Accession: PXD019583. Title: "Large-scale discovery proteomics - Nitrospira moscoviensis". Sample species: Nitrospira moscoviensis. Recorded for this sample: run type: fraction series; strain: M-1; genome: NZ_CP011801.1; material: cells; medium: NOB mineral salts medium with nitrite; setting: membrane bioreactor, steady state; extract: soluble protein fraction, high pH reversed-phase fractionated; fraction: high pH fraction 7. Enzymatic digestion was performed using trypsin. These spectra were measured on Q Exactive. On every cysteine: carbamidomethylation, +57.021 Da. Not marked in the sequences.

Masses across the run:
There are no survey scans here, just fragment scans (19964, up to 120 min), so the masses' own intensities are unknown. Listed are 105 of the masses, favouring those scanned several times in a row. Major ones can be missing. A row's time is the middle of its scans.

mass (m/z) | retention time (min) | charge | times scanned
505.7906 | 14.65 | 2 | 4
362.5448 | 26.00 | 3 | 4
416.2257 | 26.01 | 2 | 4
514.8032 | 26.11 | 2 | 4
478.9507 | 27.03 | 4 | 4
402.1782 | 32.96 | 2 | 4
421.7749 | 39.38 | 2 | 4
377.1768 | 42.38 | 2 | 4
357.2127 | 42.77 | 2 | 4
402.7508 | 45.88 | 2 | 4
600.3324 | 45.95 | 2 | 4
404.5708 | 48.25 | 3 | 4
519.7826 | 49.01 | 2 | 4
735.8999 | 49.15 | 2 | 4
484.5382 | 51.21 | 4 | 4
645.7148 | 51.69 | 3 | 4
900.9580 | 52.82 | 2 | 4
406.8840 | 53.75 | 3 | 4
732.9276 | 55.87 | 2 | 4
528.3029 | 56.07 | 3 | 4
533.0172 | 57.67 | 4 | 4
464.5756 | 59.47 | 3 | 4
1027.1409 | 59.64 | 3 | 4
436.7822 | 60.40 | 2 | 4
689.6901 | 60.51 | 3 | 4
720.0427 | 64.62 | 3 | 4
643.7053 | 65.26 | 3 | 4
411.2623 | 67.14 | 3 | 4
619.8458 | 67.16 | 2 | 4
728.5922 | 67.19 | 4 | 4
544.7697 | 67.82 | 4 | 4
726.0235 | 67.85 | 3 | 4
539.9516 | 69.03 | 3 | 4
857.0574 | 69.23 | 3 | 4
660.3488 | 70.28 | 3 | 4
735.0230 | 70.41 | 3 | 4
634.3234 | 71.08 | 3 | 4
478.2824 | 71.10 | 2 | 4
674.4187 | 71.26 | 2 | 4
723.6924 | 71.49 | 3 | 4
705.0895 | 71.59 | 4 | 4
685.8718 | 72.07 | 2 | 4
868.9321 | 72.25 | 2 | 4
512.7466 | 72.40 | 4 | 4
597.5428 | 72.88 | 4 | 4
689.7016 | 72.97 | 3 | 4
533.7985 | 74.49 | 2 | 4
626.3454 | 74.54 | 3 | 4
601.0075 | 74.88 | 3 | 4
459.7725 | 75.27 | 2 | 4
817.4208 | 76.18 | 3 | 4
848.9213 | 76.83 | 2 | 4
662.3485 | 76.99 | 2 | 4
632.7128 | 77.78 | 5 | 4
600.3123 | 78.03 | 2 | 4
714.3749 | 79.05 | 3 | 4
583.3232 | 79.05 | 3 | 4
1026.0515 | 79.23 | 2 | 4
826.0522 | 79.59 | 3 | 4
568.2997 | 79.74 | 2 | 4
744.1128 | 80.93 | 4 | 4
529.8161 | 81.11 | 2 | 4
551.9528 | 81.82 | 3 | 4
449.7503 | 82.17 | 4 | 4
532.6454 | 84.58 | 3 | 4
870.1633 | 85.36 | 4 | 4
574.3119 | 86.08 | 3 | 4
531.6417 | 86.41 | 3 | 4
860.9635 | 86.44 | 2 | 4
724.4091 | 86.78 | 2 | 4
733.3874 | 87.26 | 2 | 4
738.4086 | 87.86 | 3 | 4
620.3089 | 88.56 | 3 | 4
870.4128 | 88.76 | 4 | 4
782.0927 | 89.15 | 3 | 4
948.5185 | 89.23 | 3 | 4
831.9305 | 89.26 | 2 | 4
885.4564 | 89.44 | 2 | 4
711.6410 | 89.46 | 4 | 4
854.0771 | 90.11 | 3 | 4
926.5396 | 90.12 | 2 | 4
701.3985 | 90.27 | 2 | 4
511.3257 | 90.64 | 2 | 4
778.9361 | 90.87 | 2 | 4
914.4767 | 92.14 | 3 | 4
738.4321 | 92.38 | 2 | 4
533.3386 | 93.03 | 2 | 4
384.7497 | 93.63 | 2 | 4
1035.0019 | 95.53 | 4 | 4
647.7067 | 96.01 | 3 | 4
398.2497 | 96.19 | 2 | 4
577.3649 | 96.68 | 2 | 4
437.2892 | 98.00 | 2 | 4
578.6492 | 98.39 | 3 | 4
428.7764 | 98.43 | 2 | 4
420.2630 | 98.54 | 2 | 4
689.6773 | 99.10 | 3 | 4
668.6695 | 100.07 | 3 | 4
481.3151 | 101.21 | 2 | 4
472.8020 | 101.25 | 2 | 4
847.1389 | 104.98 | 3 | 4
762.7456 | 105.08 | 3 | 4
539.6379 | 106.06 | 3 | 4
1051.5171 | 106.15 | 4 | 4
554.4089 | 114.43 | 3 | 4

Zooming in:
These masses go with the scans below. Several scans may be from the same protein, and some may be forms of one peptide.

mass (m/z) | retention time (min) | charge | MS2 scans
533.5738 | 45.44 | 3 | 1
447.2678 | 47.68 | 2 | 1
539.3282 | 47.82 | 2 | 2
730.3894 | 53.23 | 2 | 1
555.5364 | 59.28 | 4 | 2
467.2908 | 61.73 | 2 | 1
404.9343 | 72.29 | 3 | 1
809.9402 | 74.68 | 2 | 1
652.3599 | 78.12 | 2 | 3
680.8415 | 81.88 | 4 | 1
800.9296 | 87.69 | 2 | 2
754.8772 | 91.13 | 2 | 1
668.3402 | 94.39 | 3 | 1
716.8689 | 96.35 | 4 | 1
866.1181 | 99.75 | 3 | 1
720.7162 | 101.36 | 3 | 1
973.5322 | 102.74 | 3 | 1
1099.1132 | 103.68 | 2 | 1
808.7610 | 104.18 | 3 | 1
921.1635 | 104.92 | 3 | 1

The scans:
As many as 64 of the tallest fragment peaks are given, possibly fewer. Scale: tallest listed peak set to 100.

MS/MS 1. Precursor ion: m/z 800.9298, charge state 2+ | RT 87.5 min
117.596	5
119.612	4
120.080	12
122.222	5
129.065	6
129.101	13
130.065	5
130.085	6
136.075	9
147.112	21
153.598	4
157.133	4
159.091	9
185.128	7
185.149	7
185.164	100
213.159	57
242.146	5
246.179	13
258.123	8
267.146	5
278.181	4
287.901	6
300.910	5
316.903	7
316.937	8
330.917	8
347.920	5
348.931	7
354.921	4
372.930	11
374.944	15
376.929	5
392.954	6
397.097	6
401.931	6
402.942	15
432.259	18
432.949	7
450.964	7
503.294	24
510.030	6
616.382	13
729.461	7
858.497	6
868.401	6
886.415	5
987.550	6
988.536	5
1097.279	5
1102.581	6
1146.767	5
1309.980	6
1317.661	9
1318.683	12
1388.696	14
Likeliest peptide: VLAGGTDEELLAWVK
Confidence in the match: almost certain
Protein: DUF5069 domain-containing protein (NITMOv2_3723, A0A0K2GGM7)
Annotated peaks: internal AG = 129.065, y1-H2O = 129.101, y1-NH3 = 130.085, y1 = 147.112, internal LA-CO = 157.133, Imm-W = 159.091, internal LA = 185.128, a2 = 185.164, b2 = 213.159, y2 = 246.179, internal AW = 258.123, y3 = 432.259, y4 = 503.294, y5 = 616.382, y6 = 729.461, y7 = 858.497, y8 = 987.550, y9 = 1102.581, y12 = 1317.661, y13 = 1388.696

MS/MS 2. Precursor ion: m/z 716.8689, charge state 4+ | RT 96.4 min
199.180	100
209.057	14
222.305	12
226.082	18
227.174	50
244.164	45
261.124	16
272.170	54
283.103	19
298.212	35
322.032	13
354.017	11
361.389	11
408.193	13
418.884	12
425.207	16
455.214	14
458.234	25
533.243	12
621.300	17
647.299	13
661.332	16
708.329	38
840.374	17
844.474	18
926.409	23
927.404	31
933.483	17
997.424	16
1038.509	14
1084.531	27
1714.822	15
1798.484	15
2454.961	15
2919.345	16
Likeliest peptide: LIAVGQNPDEIYKGLVDEFTKCEPK isolated at M+1
Confidence in the match: highly likely
Protein: Putative Ferredoxin-NADP(+) reductase (NITMOv2_2087, A0A0K2GCC5)
Annotated peaks: a2 = 199.180, b2 = 227.174, y2 = 244.164, b3 = 298.212, internal PDEI = 455.214, y4 = 533.243, y5 = 661.332, y8 = 1038.509, y18++ = 1084.531

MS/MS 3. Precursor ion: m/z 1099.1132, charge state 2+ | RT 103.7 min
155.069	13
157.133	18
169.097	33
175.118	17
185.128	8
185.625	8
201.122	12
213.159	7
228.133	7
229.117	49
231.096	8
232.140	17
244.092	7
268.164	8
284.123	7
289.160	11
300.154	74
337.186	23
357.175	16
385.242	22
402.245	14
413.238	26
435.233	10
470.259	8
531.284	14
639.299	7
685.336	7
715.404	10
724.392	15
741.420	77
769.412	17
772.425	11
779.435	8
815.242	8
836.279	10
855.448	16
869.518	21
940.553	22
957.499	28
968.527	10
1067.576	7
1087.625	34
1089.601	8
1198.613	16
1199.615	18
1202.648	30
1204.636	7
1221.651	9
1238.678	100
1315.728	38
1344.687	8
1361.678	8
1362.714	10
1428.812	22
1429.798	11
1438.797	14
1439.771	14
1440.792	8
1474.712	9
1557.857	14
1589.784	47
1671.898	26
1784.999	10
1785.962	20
Likeliest peptide: VEAILNEILDFAKPLELNR
Confidence in the match: almost certain
Protein: histidine kinase (NITMOv2_0569, A0A0K2G7U8)
Annotated peaks: internal AI-CO = 157.133, y1 = 175.118, internal AI = 185.128, a2 = 201.122, internal LN = 228.133, b2 = 229.117, internal NE = 244.092, y2 = 289.160, b3 = 300.154, internal LNE = 357.175, a4 = 385.242, y3 = 402.245, b4 = 413.238, internal ILNE = 470.259, y4 = 531.284, y6-NH3 = 724.392, y6 = 741.420, b7 = 769.412, y13++ = 779.435, y7 = 869.518, y8 = 940.553, y9 = 1087.625, y10 = 1202.648, y11 = 1315.728, y12 = 1428.812, b13-H2O = 1438.797, b13-NH3 = 1439.771, y13 = 1557.857, y14 = 1671.898, y15 = 1784.999

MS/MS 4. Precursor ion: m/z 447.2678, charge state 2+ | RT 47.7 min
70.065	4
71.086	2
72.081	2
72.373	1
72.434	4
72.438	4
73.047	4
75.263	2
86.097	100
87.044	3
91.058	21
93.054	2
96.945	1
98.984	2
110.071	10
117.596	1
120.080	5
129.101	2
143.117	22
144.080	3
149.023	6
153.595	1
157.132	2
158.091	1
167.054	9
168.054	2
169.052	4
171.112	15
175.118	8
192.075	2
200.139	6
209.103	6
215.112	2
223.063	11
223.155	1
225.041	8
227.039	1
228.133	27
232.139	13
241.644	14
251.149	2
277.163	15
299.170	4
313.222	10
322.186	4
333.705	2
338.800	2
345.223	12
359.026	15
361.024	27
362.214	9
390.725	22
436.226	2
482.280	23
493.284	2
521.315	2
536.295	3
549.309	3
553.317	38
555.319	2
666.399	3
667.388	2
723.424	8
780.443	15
Likeliest peptide: LGGIAHLGR
Confidence in the match: almost certain
Protein: DUF5069 domain-containing protein (NITMOv2_3723, A0A0K2GGM7)
Annotated peaks: Imm-L/I = 86.097, Imm-H = 110.071, a2 = 143.117, y1-NH3 = 158.091, b2 = 171.112, y1 = 175.118, a3 = 200.139, internal AH = 209.103, y2-NH3 = 215.112, internal HL-CO = 223.155, b3 = 228.133, y2 = 232.139, y4++ = 241.644, internal HL = 251.149, y5++ = 277.163, internal GGIA = 299.170, internal IAH = 322.186, y6++ = 333.705, y3 = 345.223, y7++ = 362.214, y8++ = 390.725, y4 = 482.280, a6 = 521.315, y5-NH3 = 536.295, b6 = 549.309, y5 = 553.317, y6 = 666.399, y7 = 723.424, y8 = 780.443

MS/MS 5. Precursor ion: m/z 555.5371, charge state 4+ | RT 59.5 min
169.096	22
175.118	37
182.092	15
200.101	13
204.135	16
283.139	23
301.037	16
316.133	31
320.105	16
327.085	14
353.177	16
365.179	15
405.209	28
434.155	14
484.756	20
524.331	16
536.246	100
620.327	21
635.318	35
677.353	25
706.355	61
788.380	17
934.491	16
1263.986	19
Likeliest peptide: QATVIAAGHHALSNAAAVMTER
Confidence in the match: highly likely
Protein: Glutamine-dependent NAD(+) synthetase (nadE, A0A0K2G9R3)
Annotated peaks: y1 = 175.118, b2-H2O = 182.092, b2 = 200.101, b3-H2O = 283.139, y3 = 405.209, b10-H2O++ = 484.756, y4 = 536.246, b13-H2O++ = 620.327, y5 = 635.318, b14-H2O++ = 677.353, y6 = 706.355

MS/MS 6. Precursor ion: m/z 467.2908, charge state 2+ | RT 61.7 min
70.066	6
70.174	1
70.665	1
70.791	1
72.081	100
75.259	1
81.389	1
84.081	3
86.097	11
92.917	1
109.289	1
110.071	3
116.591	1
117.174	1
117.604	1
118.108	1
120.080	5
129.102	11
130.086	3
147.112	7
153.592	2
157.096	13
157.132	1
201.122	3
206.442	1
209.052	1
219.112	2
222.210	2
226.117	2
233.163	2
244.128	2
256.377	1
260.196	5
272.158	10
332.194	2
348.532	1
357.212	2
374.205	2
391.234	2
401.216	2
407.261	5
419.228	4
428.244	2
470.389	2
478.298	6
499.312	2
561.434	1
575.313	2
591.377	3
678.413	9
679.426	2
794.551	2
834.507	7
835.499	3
Likeliest peptide: VGVSLAFIK
Confidence in the match: almost certain
Protein: Putative Cytochrome c biogenesis protein, ResB-like (NITMOv2_0705, A0A0K2G842)
Annotated peaks: Imm-V = 72.081, Imm-K-NH3 = 84.081, Imm-L/I = 86.097, Imm-F = 120.080, a2 = 129.102, y1-NH3 = 130.086, y1 = 147.112, b2 = 157.096, internal SL = 201.122, internal AF = 219.112, internal GVS-H2O = 226.117, internal GVS = 244.128, y2 = 260.196, internal SLA = 272.158, internal LAF = 332.194, internal GVSL = 357.212, y3 = 407.261, internal SLAF = 419.228, y4 = 478.298, y5 = 591.377, y6 = 678.413, y8 = 834.507

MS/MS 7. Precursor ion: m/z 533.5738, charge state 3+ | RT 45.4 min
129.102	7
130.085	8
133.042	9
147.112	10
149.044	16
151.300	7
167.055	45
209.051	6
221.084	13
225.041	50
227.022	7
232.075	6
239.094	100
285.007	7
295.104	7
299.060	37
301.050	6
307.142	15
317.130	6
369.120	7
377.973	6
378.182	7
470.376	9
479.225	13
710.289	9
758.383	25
Likeliest peptide: MREIIDMACTACK
Confidence in the match: almost certain
Protein: Large ribosomal subunit protein bL33 (rpmG, A0A0K2G9K3)
Annotated peaks: y1-H2O = 129.102, y1-NH3 = 130.085, Imm-C(cam) = 133.042, y1 = 147.112, y2 = 307.142, y3 = 378.182, y4 = 479.225, y6 = 710.289, b6 = 758.383

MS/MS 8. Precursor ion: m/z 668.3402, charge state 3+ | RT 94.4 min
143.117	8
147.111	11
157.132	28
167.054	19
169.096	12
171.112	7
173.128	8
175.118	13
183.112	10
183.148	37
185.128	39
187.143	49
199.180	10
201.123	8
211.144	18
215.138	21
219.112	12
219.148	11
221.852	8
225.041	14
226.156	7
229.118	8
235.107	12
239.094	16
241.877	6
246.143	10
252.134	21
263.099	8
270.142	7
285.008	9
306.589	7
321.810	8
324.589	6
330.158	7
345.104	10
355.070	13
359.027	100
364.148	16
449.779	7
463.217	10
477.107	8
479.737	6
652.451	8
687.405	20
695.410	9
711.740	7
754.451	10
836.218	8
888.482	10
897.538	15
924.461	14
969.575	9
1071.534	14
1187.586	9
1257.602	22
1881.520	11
Likeliest peptide: LAVTDFVADFAFNSTEKK
Confidence in the match: highly likely
Protein: Putative Cytochrome c biogenesis protein, ResB-like (NITMOv2_0705, A0A0K2G842)
Annotated peaks: y1 = 147.111, a2 = 157.132, b2 = 185.128, y8 = 924.461, y9 = 1071.534, y11 = 1257.602

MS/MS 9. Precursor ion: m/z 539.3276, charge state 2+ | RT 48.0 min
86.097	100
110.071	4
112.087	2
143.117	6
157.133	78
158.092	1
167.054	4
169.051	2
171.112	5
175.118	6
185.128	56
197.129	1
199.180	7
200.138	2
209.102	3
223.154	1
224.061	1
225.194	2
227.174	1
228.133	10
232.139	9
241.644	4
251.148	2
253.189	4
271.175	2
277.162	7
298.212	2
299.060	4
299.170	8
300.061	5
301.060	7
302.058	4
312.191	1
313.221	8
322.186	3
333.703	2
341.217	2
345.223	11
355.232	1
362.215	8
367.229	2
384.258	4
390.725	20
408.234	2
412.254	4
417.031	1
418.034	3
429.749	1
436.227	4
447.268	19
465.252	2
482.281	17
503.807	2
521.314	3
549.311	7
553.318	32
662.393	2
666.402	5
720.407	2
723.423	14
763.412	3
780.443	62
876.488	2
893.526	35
Relative to scan 4, this peptide measures about 184.12 Da heavier. The peaks in common include scan 4's y5, y5++, y6, y6++, y7, y7++, y8 and y8++. Shifted by that mass: scan 4's b2 to 355.232 (b4 here), b3 to 412.254 (b5 here).
Likeliest peptide: ALLGGIAHLGR
Confidence in the match: almost certain
Protein: DUF5069 domain-containing protein (NITMOv2_3723, A0A0K2GGM7)
Annotated peaks: Imm-L/I = 86.097, Imm-H = 110.071, Imm-R-NH3 = 112.087, internal LG-CO = 143.117, a2 = 157.133, y1-NH3 = 158.092, internal LG = 171.112, y1 = 175.118, b2 = 185.128, internal LL-CO = 199.180, internal AH = 209.102, internal HL-CO = 223.154, internal LL = 227.174, internal LGG = 228.133, y2 = 232.139, internal HL = 251.148, y5++ = 277.162, b3 = 298.212, internal GGIA = 299.170, internal IAH = 322.186, y6++ = 333.703, internal LLGG = 341.217, y3 = 345.223, b4 = 355.232, y7++ = 362.215, a5 = 384.258, y8++ = 390.725, b5 = 412.254, y9++ = 447.268, y4-NH3 = 465.252, y4 = 482.281, y10++ = 503.807, y5 = 553.318, y6 = 666.402, y7 = 723.423, y8-NH3 = 763.412, y8 = 780.443, y9 = 893.526

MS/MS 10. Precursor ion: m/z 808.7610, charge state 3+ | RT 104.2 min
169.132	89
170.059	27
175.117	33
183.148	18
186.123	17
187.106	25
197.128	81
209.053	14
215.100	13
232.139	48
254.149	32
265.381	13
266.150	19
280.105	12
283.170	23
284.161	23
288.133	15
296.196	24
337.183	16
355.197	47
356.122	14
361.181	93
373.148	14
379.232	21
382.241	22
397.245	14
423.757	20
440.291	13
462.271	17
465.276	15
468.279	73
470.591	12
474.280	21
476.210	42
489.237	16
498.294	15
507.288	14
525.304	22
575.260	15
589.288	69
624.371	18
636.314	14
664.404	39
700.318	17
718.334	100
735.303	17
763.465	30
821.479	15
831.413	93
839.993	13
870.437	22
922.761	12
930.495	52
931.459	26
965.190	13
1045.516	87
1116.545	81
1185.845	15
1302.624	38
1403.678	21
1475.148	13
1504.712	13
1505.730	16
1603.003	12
Likeliest peptide: GVPVSALPVVTTWADVIELDEGR isolated at M+1
Confidence in the match: almost certain
Protein: DUF5069 domain-containing protein (NITMOv2_3723, A0A0K2GGM7)
Annotated peaks: internal VP-CO = 169.132, y1 = 175.117, internal VS = 187.106, internal VP = 197.128, internal DV = 215.100, y2 = 232.139, b3 = 254.149, internal PVS-H2O = 266.150, internal PVS = 284.161, internal TW = 288.133, internal VPV = 296.196, internal PVSA = 355.197, y3 = 361.181, internal WAD = 373.148, internal PVVT = 397.245, internal PVSAL = 468.279, y4 = 476.210, y5 = 589.288, b7 = 624.371, y6-H2O = 700.318, y6 = 718.334, y7 = 831.413, y8 = 930.495, y9 = 1045.516, y10 = 1116.545, y11 = 1302.624, y12 = 1403.678, y13 = 1504.712

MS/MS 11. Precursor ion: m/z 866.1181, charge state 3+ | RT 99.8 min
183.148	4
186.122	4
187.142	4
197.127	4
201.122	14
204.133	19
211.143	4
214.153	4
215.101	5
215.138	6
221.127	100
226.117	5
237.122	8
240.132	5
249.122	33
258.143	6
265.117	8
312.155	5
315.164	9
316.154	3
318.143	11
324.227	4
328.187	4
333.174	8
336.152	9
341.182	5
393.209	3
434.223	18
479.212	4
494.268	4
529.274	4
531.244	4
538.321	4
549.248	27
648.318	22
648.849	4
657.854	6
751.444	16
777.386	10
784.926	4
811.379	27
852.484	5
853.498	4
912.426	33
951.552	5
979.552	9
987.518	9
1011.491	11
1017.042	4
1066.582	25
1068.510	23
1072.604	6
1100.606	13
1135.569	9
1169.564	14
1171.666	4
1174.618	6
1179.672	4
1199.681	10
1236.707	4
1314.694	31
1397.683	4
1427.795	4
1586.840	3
Likeliest peptide: TFSLDGRPLLVDLTGVTYVDTEGK
Confidence in the match: almost certain
Protein: STAS domain-containing protein (NITMOv2_0023, A0A0K2G7B0)
Annotated peaks: internal PL-CO = 183.148, y2-H2O = 186.122, internal LT-CO = 187.142, internal LT-H2O = 197.127, internal SL = 201.122, y2 = 204.133, internal PL = 211.143, internal VD = 215.101, internal LT = 215.138, a2 = 221.127, internal TY-CO = 237.122, internal TGV-H2O = 240.132, b2 = 249.122, internal TGV = 258.143, internal TY = 265.117, y3-H2O = 315.164, y3-NH3 = 316.154, b3-H2O = 318.143, internal PLL = 324.227, internal LVD = 328.187, y3 = 333.174, b3 = 336.152, y4 = 434.223, internal TYVD = 479.212, b9++ = 494.268, y5-H2O = 531.244, internal PLLVD = 538.321, y5 = 549.248, y6 = 648.318, b12-H2O++ = 648.849, b12++ = 657.854, b7 = 777.386, b15-NH3++ = 784.926, y7 = 811.379, y8 = 912.426, b9 = 987.518, y9 = 1011.491, y19++ = 1017.042, y10 = 1068.510, a10 = 1072.604, b10 = 1100.606, y11 = 1169.564, y22++ = 1174.618, b11 = 1199.681, b12 = 1314.694, y13 = 1397.683, b13 = 1427.795

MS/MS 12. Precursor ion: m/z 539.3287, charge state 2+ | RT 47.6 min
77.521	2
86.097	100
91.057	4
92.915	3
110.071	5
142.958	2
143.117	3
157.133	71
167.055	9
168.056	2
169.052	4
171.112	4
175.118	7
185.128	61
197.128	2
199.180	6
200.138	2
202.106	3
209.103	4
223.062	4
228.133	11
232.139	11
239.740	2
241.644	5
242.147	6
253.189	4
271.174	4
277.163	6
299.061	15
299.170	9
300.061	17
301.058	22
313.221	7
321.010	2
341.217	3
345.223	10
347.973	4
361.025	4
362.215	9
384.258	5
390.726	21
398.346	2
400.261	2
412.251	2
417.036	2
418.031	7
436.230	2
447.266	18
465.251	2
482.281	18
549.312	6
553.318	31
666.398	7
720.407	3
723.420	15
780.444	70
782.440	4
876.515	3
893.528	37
Same precursor as scan 9 and at about the same time. Recurring here: that scan's y5++, y6, y7, y7++, y8, y8++, y9 and y9++.
Likeliest peptide: ALLGGIAHLGR
Confidence in the match: almost certain
Protein: DUF5069 domain-containing protein (NITMOv2_3723, A0A0K2GGM7)
Annotated peaks: Imm-L/I = 86.097, Imm-H = 110.071, internal LG-CO = 143.117, a2 = 157.133, internal LG = 171.112, y1 = 175.118, b2 = 185.128, internal AH = 209.103, internal LGG = 228.133, y2 = 232.139, internal GIA = 242.147, y5++ = 277.163, internal GGIA = 299.170, internal LLGG = 341.217, y3 = 345.223, y7++ = 362.215, a5 = 384.258, y8++ = 390.726, b5 = 412.251, y9++ = 447.266, y4-NH3 = 465.251, y4 = 482.281, y5 = 553.318, y6 = 666.398, y7 = 723.420, y8 = 780.444, y9 = 893.528

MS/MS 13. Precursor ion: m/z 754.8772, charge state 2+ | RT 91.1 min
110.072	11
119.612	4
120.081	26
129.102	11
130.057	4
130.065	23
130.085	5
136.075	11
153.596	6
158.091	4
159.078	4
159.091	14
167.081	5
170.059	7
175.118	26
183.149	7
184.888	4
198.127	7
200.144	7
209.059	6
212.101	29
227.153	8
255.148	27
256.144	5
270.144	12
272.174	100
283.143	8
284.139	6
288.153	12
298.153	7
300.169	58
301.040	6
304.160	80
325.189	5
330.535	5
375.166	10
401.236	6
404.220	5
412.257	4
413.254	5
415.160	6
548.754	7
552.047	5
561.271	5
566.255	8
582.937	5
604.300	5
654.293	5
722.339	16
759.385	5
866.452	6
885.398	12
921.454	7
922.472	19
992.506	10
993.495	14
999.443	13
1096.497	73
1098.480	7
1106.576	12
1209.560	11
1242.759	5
Likeliest peptide: WLLPNYGVFDER
Confidence in the match: almost certain
Protein: Glutamine-dependent NAD(+) synthetase (nadE, A0A0K2G9R3)
Annotated peaks: Imm-F = 120.081, Imm-Y = 136.075, y1-NH3 = 158.091, Imm-W = 159.091, y1 = 175.118, internal PN = 212.101, a2 = 272.174, b2 = 300.169, y2 = 304.160, internal PNY = 375.166, b3 = 413.254, y9++ = 548.754, y4 = 566.255, y6 = 722.339, y7 = 885.398, y8 = 999.443, y9 = 1096.497

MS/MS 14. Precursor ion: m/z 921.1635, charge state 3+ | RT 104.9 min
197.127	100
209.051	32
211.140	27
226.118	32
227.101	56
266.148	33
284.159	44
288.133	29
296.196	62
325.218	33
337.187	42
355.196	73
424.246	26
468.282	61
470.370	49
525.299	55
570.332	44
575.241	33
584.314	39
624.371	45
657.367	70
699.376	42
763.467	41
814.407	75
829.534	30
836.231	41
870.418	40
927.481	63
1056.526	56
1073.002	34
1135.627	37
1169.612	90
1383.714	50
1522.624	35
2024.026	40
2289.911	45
Likeliest peptide: GVPVSALPVVTTWADVIELDEGRLQP
Confidence in the match: highly likely
Protein: DUF5069 domain-containing protein (NITMOv2_3723, A0A0K2GGM7)
Annotated peaks: y2-H2O = 226.118, y2-NH3 = 227.101, internal PVS-H2O = 266.148, internal PVS = 284.159, internal VPV = 296.196, internal PVSA = 355.196, internal PVSAL = 468.282, y5 = 570.332, b7 = 624.371, y6 = 699.376, y7 = 814.407, y8 = 927.481, y9 = 1056.526, y10 = 1169.612, y12 = 1383.714, y18-NH3 = 2024.026

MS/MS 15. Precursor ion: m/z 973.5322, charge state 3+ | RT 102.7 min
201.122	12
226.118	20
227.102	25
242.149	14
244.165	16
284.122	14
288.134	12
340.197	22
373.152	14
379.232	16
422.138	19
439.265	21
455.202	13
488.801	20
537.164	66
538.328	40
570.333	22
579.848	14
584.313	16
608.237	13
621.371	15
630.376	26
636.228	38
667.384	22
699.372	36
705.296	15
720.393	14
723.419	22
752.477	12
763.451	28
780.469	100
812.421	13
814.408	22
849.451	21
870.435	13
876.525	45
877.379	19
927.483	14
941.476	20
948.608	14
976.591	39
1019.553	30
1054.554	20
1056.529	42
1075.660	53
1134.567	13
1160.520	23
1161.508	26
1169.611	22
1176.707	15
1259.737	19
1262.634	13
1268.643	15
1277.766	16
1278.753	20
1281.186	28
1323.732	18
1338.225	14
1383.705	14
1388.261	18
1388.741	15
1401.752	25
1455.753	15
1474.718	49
Likeliest peptide: RGVPVSALPVVTTWADVIELDEGRLQP isolated at M+1
Confidence in the match: almost certain
Protein: DUF5069 domain-containing protein (NITMOv2_3723, A0A0K2GGM7)
Annotated peaks: internal VT = 201.122, y2-H2O = 226.118, y2-NH3 = 227.102, internal LQ = 242.149, internal TW = 288.134, internal WAD = 373.152, b9++ = 439.265, b10++ = 488.801, b11++ = 538.328, y5 = 570.333, b12-H2O++ = 579.848, b13-H2O++ = 630.376, b7 = 667.384, y6 = 699.372, b14-H2O++ = 723.419, a8 = 752.477, b8-NH3 = 763.451, b8 = 780.469, y7 = 814.408, y8 = 927.483, b10 = 976.591, y9 = 1056.529, b11 = 1075.660, y10 = 1169.611, b12 = 1176.707, b13-H2O = 1259.737, b13 = 1277.766, b24++ = 1281.186, y12 = 1383.705, b26++ = 1401.752

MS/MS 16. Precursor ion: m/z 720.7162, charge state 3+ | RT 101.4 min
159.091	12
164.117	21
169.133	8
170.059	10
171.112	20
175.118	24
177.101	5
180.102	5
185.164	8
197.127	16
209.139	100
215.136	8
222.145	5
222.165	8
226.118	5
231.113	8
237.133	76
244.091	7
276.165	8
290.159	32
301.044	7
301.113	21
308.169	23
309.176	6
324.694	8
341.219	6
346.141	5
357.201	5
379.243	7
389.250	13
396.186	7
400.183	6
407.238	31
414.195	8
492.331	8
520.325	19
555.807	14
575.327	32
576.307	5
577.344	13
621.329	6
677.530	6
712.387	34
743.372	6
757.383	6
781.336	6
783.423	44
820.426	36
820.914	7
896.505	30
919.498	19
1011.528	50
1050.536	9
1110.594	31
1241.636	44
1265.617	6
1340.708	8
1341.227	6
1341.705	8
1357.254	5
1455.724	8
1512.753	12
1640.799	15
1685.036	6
Likeliest peptide: HVAVIGAGDVMVDIAHWLTR
Confidence in the match: almost certain
Protein: Putative Ferredoxin-NADP(+) reductase (NITMOv2_2087, A0A0K2GCC5)
Annotated peaks: Imm-W = 159.091, internal VA = 171.112, y1 = 175.118, internal LT-H2O = 197.127, a2 = 209.139, internal LT = 215.136, internal VM = 231.113, b2 = 237.133, internal AGD = 244.091, y2 = 276.165, b3-H2O = 290.159, internal GAGD = 301.113, b3 = 308.169, b7++ = 324.694, internal AVIG = 341.219, internal DVM = 346.141, a4 = 379.243, y3 = 389.250, b4 = 407.238, a5 = 492.331, b5 = 520.325, y9++ = 555.807, y4 = 575.327, b6 = 577.344, y10++ = 621.329, y5 = 712.387, y6 = 783.423, b9 = 820.426, y15++ = 820.914, y7 = 896.505, b10 = 919.498, y8 = 1011.528, b11 = 1050.536, y9 = 1110.594, y10 = 1241.636, y11 = 1340.708, y11 13C = 1341.705, y12 = 1455.724, y13 = 1512.753, y15 = 1640.799

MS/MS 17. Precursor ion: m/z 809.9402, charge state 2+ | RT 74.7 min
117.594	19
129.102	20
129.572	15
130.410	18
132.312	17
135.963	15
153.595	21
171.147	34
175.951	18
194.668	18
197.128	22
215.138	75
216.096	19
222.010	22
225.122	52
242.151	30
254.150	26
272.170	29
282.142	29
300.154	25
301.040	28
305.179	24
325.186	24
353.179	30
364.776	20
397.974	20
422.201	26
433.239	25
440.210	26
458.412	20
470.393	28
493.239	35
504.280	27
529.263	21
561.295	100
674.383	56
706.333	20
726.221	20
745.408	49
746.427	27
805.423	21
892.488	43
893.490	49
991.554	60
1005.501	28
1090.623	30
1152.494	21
Likeliest peptide: ELGASAVVFAIGAQGTK
Confidence in the match: almost certain
Protein: Putative Ferredoxin-NADP(+) reductase (NITMOv2_2087, A0A0K2GCC5)
Annotated peaks: y1-H2O = 129.102, a2 = 215.138, internal GAS = 216.096, b2-H2O = 225.122, internal LGA = 242.151, b3-H2O = 282.142, b3 = 300.154, y3 = 305.179, b4-H2O = 353.179, y4 = 433.239, b5-H2O = 440.210, y5 = 504.280, b6 = 529.263, y6 = 561.295, y7 = 674.383, y8 = 745.408, y9 = 892.488, y9 13C = 893.490, y10 = 991.554, y11 = 1090.623

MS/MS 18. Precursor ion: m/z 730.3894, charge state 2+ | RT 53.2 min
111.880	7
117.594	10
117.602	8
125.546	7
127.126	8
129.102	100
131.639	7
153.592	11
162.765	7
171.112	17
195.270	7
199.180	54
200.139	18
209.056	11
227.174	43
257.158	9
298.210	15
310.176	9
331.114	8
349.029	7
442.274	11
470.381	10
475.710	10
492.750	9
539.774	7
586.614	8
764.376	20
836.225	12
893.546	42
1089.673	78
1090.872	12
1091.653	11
Likeliest peptide: LIAVGQNPDEIYK
Confidence in the match: highly likely
Protein: Putative Ferredoxin-NADP(+) reductase (NITMOv2_2087, A0A0K2GCC5)
Annotated peaks: y1-H2O = 129.102, a2 = 199.180, b2 = 227.174, b3 = 298.210, y2 = 310.176, y6 = 764.376

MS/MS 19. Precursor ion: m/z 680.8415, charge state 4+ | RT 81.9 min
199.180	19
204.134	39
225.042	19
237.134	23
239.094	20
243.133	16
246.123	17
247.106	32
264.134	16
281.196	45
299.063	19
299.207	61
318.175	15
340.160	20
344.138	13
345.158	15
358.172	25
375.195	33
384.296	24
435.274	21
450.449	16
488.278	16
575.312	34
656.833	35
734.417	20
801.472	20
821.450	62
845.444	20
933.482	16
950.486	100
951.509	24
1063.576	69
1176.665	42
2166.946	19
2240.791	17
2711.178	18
Likeliest peptide: QYWELLERPNVHYFGNVSIGNGK
Confidence in the match: highly likely
Protein: Putative Ferredoxin-NADP(+) reductase (NITMOv2_2087, A0A0K2GCC5)
Annotated peaks: y2 = 204.134, a2 = 264.134, y3 = 318.175, y4-NH3 = 358.172, y4 = 375.195, y5 = 488.278, y6 = 575.312, y9 = 845.444

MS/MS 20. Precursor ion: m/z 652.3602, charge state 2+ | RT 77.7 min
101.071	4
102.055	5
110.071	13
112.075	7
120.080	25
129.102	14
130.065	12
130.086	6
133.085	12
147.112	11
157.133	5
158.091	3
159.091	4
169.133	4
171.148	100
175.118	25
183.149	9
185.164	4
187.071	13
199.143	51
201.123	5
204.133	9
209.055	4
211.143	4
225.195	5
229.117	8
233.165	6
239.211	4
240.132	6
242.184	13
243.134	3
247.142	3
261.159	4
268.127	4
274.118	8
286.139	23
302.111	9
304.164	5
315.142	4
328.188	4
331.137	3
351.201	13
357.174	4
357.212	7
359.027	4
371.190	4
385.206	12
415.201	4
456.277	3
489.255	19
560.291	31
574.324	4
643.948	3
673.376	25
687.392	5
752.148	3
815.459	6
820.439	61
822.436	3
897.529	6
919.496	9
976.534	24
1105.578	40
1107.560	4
Likeliest peptide: VVEGVFLAGWAR
Confidence in the match: almost certain
Protein: Putative Ferredoxin-NADP(+) reductase (NITMOv2_2087, A0A0K2GCC5)
Annotated peaks: Imm-E = 102.055, Imm-F = 120.080, y1-NH3 = 158.091, Imm-W = 159.091, a2 = 171.148, y1 = 175.118, internal EG = 187.071, b2 = 199.143, internal VE-CO = 201.123, internal VE = 229.117, internal FL-CO = 233.165, internal VF = 247.142, internal FL = 261.159, internal VEG-H2O = 268.127, internal VEG = 286.139, internal GVF = 304.164, internal AGW = 315.142, b3 = 328.188, a4 = 357.212, b4 = 385.206, y4 = 489.255, y5 = 560.291, y6 = 673.376, b8 = 815.459, y7 = 820.439, y9 = 976.534, y10 = 1105.578

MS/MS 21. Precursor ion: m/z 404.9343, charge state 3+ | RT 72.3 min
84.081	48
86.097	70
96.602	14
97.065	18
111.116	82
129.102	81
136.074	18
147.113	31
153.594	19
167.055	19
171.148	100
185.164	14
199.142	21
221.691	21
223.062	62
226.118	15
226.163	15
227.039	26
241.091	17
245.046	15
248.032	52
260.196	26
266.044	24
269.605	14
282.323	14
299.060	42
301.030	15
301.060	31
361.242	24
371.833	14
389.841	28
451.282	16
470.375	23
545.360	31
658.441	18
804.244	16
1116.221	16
Likeliest peptide: VVLDKLLATLK
Confidence in the match: almost certain
Protein: Putative Ferredoxin-NADP(+) reductase (NITMOv2_2087, A0A0K2GCC5)
Annotated peaks: Imm-K-NH3 = 84.081, Imm-L/I = 86.097, y1-H2O = 129.102, y1 = 147.113, a2 = 171.148, b2 = 199.142, y2 = 260.196, y3 = 361.242, y8++ = 451.282, y5 = 545.360, y6 = 658.441

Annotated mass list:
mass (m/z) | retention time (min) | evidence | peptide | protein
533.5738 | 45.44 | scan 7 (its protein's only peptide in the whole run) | MREIIDMACTACK | rpmG (rests on one peptide)
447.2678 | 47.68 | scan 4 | LGGIAHLGR | DUF5069 domain-containing protein (A0A0K2GGM7)
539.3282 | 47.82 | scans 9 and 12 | ALLGGIAHLGR | DUF5069 domain-containing protein (A0A0K2GGM7)
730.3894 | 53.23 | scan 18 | LIAVGQNPDEIYK | Putative Ferredoxin-NADP(+) reductase (A0A0K2GCC5)
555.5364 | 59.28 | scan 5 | QATVIAAGHHALSNAAAVMTER | nadE
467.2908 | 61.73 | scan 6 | VGVSLAFIK | Putative Cytochrome c biogenesis protein, ResB-like (A0A0K2G842)
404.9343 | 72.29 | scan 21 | VVLDKLLATLK | Putative Ferredoxin-NADP(+) reductase (A0A0K2GCC5)
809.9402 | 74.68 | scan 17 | ELGASAVVFAIGAQGTK | Putative Ferredoxin-NADP(+) reductase (A0A0K2GCC5)
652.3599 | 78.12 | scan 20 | VVEGVFLAGWAR | Putative Ferredoxin-NADP(+) reductase (A0A0K2GCC5)
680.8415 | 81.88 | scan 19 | QYWELLERPNVHYFGNVSIGNGK | Putative Ferredoxin-NADP(+) reductase (A0A0K2GCC5)
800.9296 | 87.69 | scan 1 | VLAGGTDEELLAWVK | DUF5069 domain-containing protein (A0A0K2GGM7)
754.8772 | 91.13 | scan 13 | WLLPNYGVFDER | nadE
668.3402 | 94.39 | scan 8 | LAVTDFVADFAFNSTEKK | Putative Cytochrome c biogenesis protein, ResB-like (A0A0K2G842)
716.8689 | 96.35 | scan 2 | LIAVGQNPDEIYKGLVDEFTKCEPK isolated at M+1 | Putative Ferredoxin-NADP(+) reductase (A0A0K2GCC5)
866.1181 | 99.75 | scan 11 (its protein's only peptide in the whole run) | TFSLDGRPLLVDLTGVTYVDTEGK | STAS domain-containing protein (A0A0K2G7B0) (rests on one peptide)
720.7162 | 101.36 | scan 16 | HVAVIGAGDVMVDIAHWLTR | Putative Ferredoxin-NADP(+) reductase (A0A0K2GCC5)
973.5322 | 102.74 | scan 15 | RGVPVSALPVVTTWADVIELDEGRLQP isolated at M+1 | DUF5069 domain-containing protein (A0A0K2GGM7)
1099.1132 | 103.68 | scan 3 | VEAILNEILDFAKPLELNR | histidine kinase (A0A0K2G7U8)
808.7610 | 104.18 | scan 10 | GVPVSALPVVTTWADVIELDEGR isolated at M+1 | DUF5069 domain-containing protein (A0A0K2GGM7)
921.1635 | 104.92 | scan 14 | GVPVSALPVVTTWADVIELDEGRLQP | DUF5069 domain-containing protein (A0A0K2GGM7)

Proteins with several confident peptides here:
- Scans 1, 4, 9, 10, 12, 14 and 15: 6 peptides of DUF5069 domain-containing protein (NITMOv2_3723, A0A0K2GGM7). These scans cover residues 11-21, 63-77 and 120-146 of its 146 residues.
- Scans 2, 16, 17, 18, 19, 20 and 21: 7 peptides of Putative Ferredoxin-NADP(+) reductase (NITMOv2_2087, A0A0K2GCC5). These scans cover residues 63-85, 94-110, 148-167, 215-239, 344-355 and 391-401 of its 450 residues.
- Scans 5 and 13: 2 peptides of Glutamine-dependent NAD(+) synthetase (nadE, A0A0K2G9R3). These scans cover residues 98-119 and 128-139 of its 590 residues.
- Scans 6 and 8: 2 peptides of Putative Cytochrome c biogenesis protein, ResB-like (NITMOv2_0705, A0A0K2G842). These scans cover residues 123-131 and 326-343 of its 478 residues.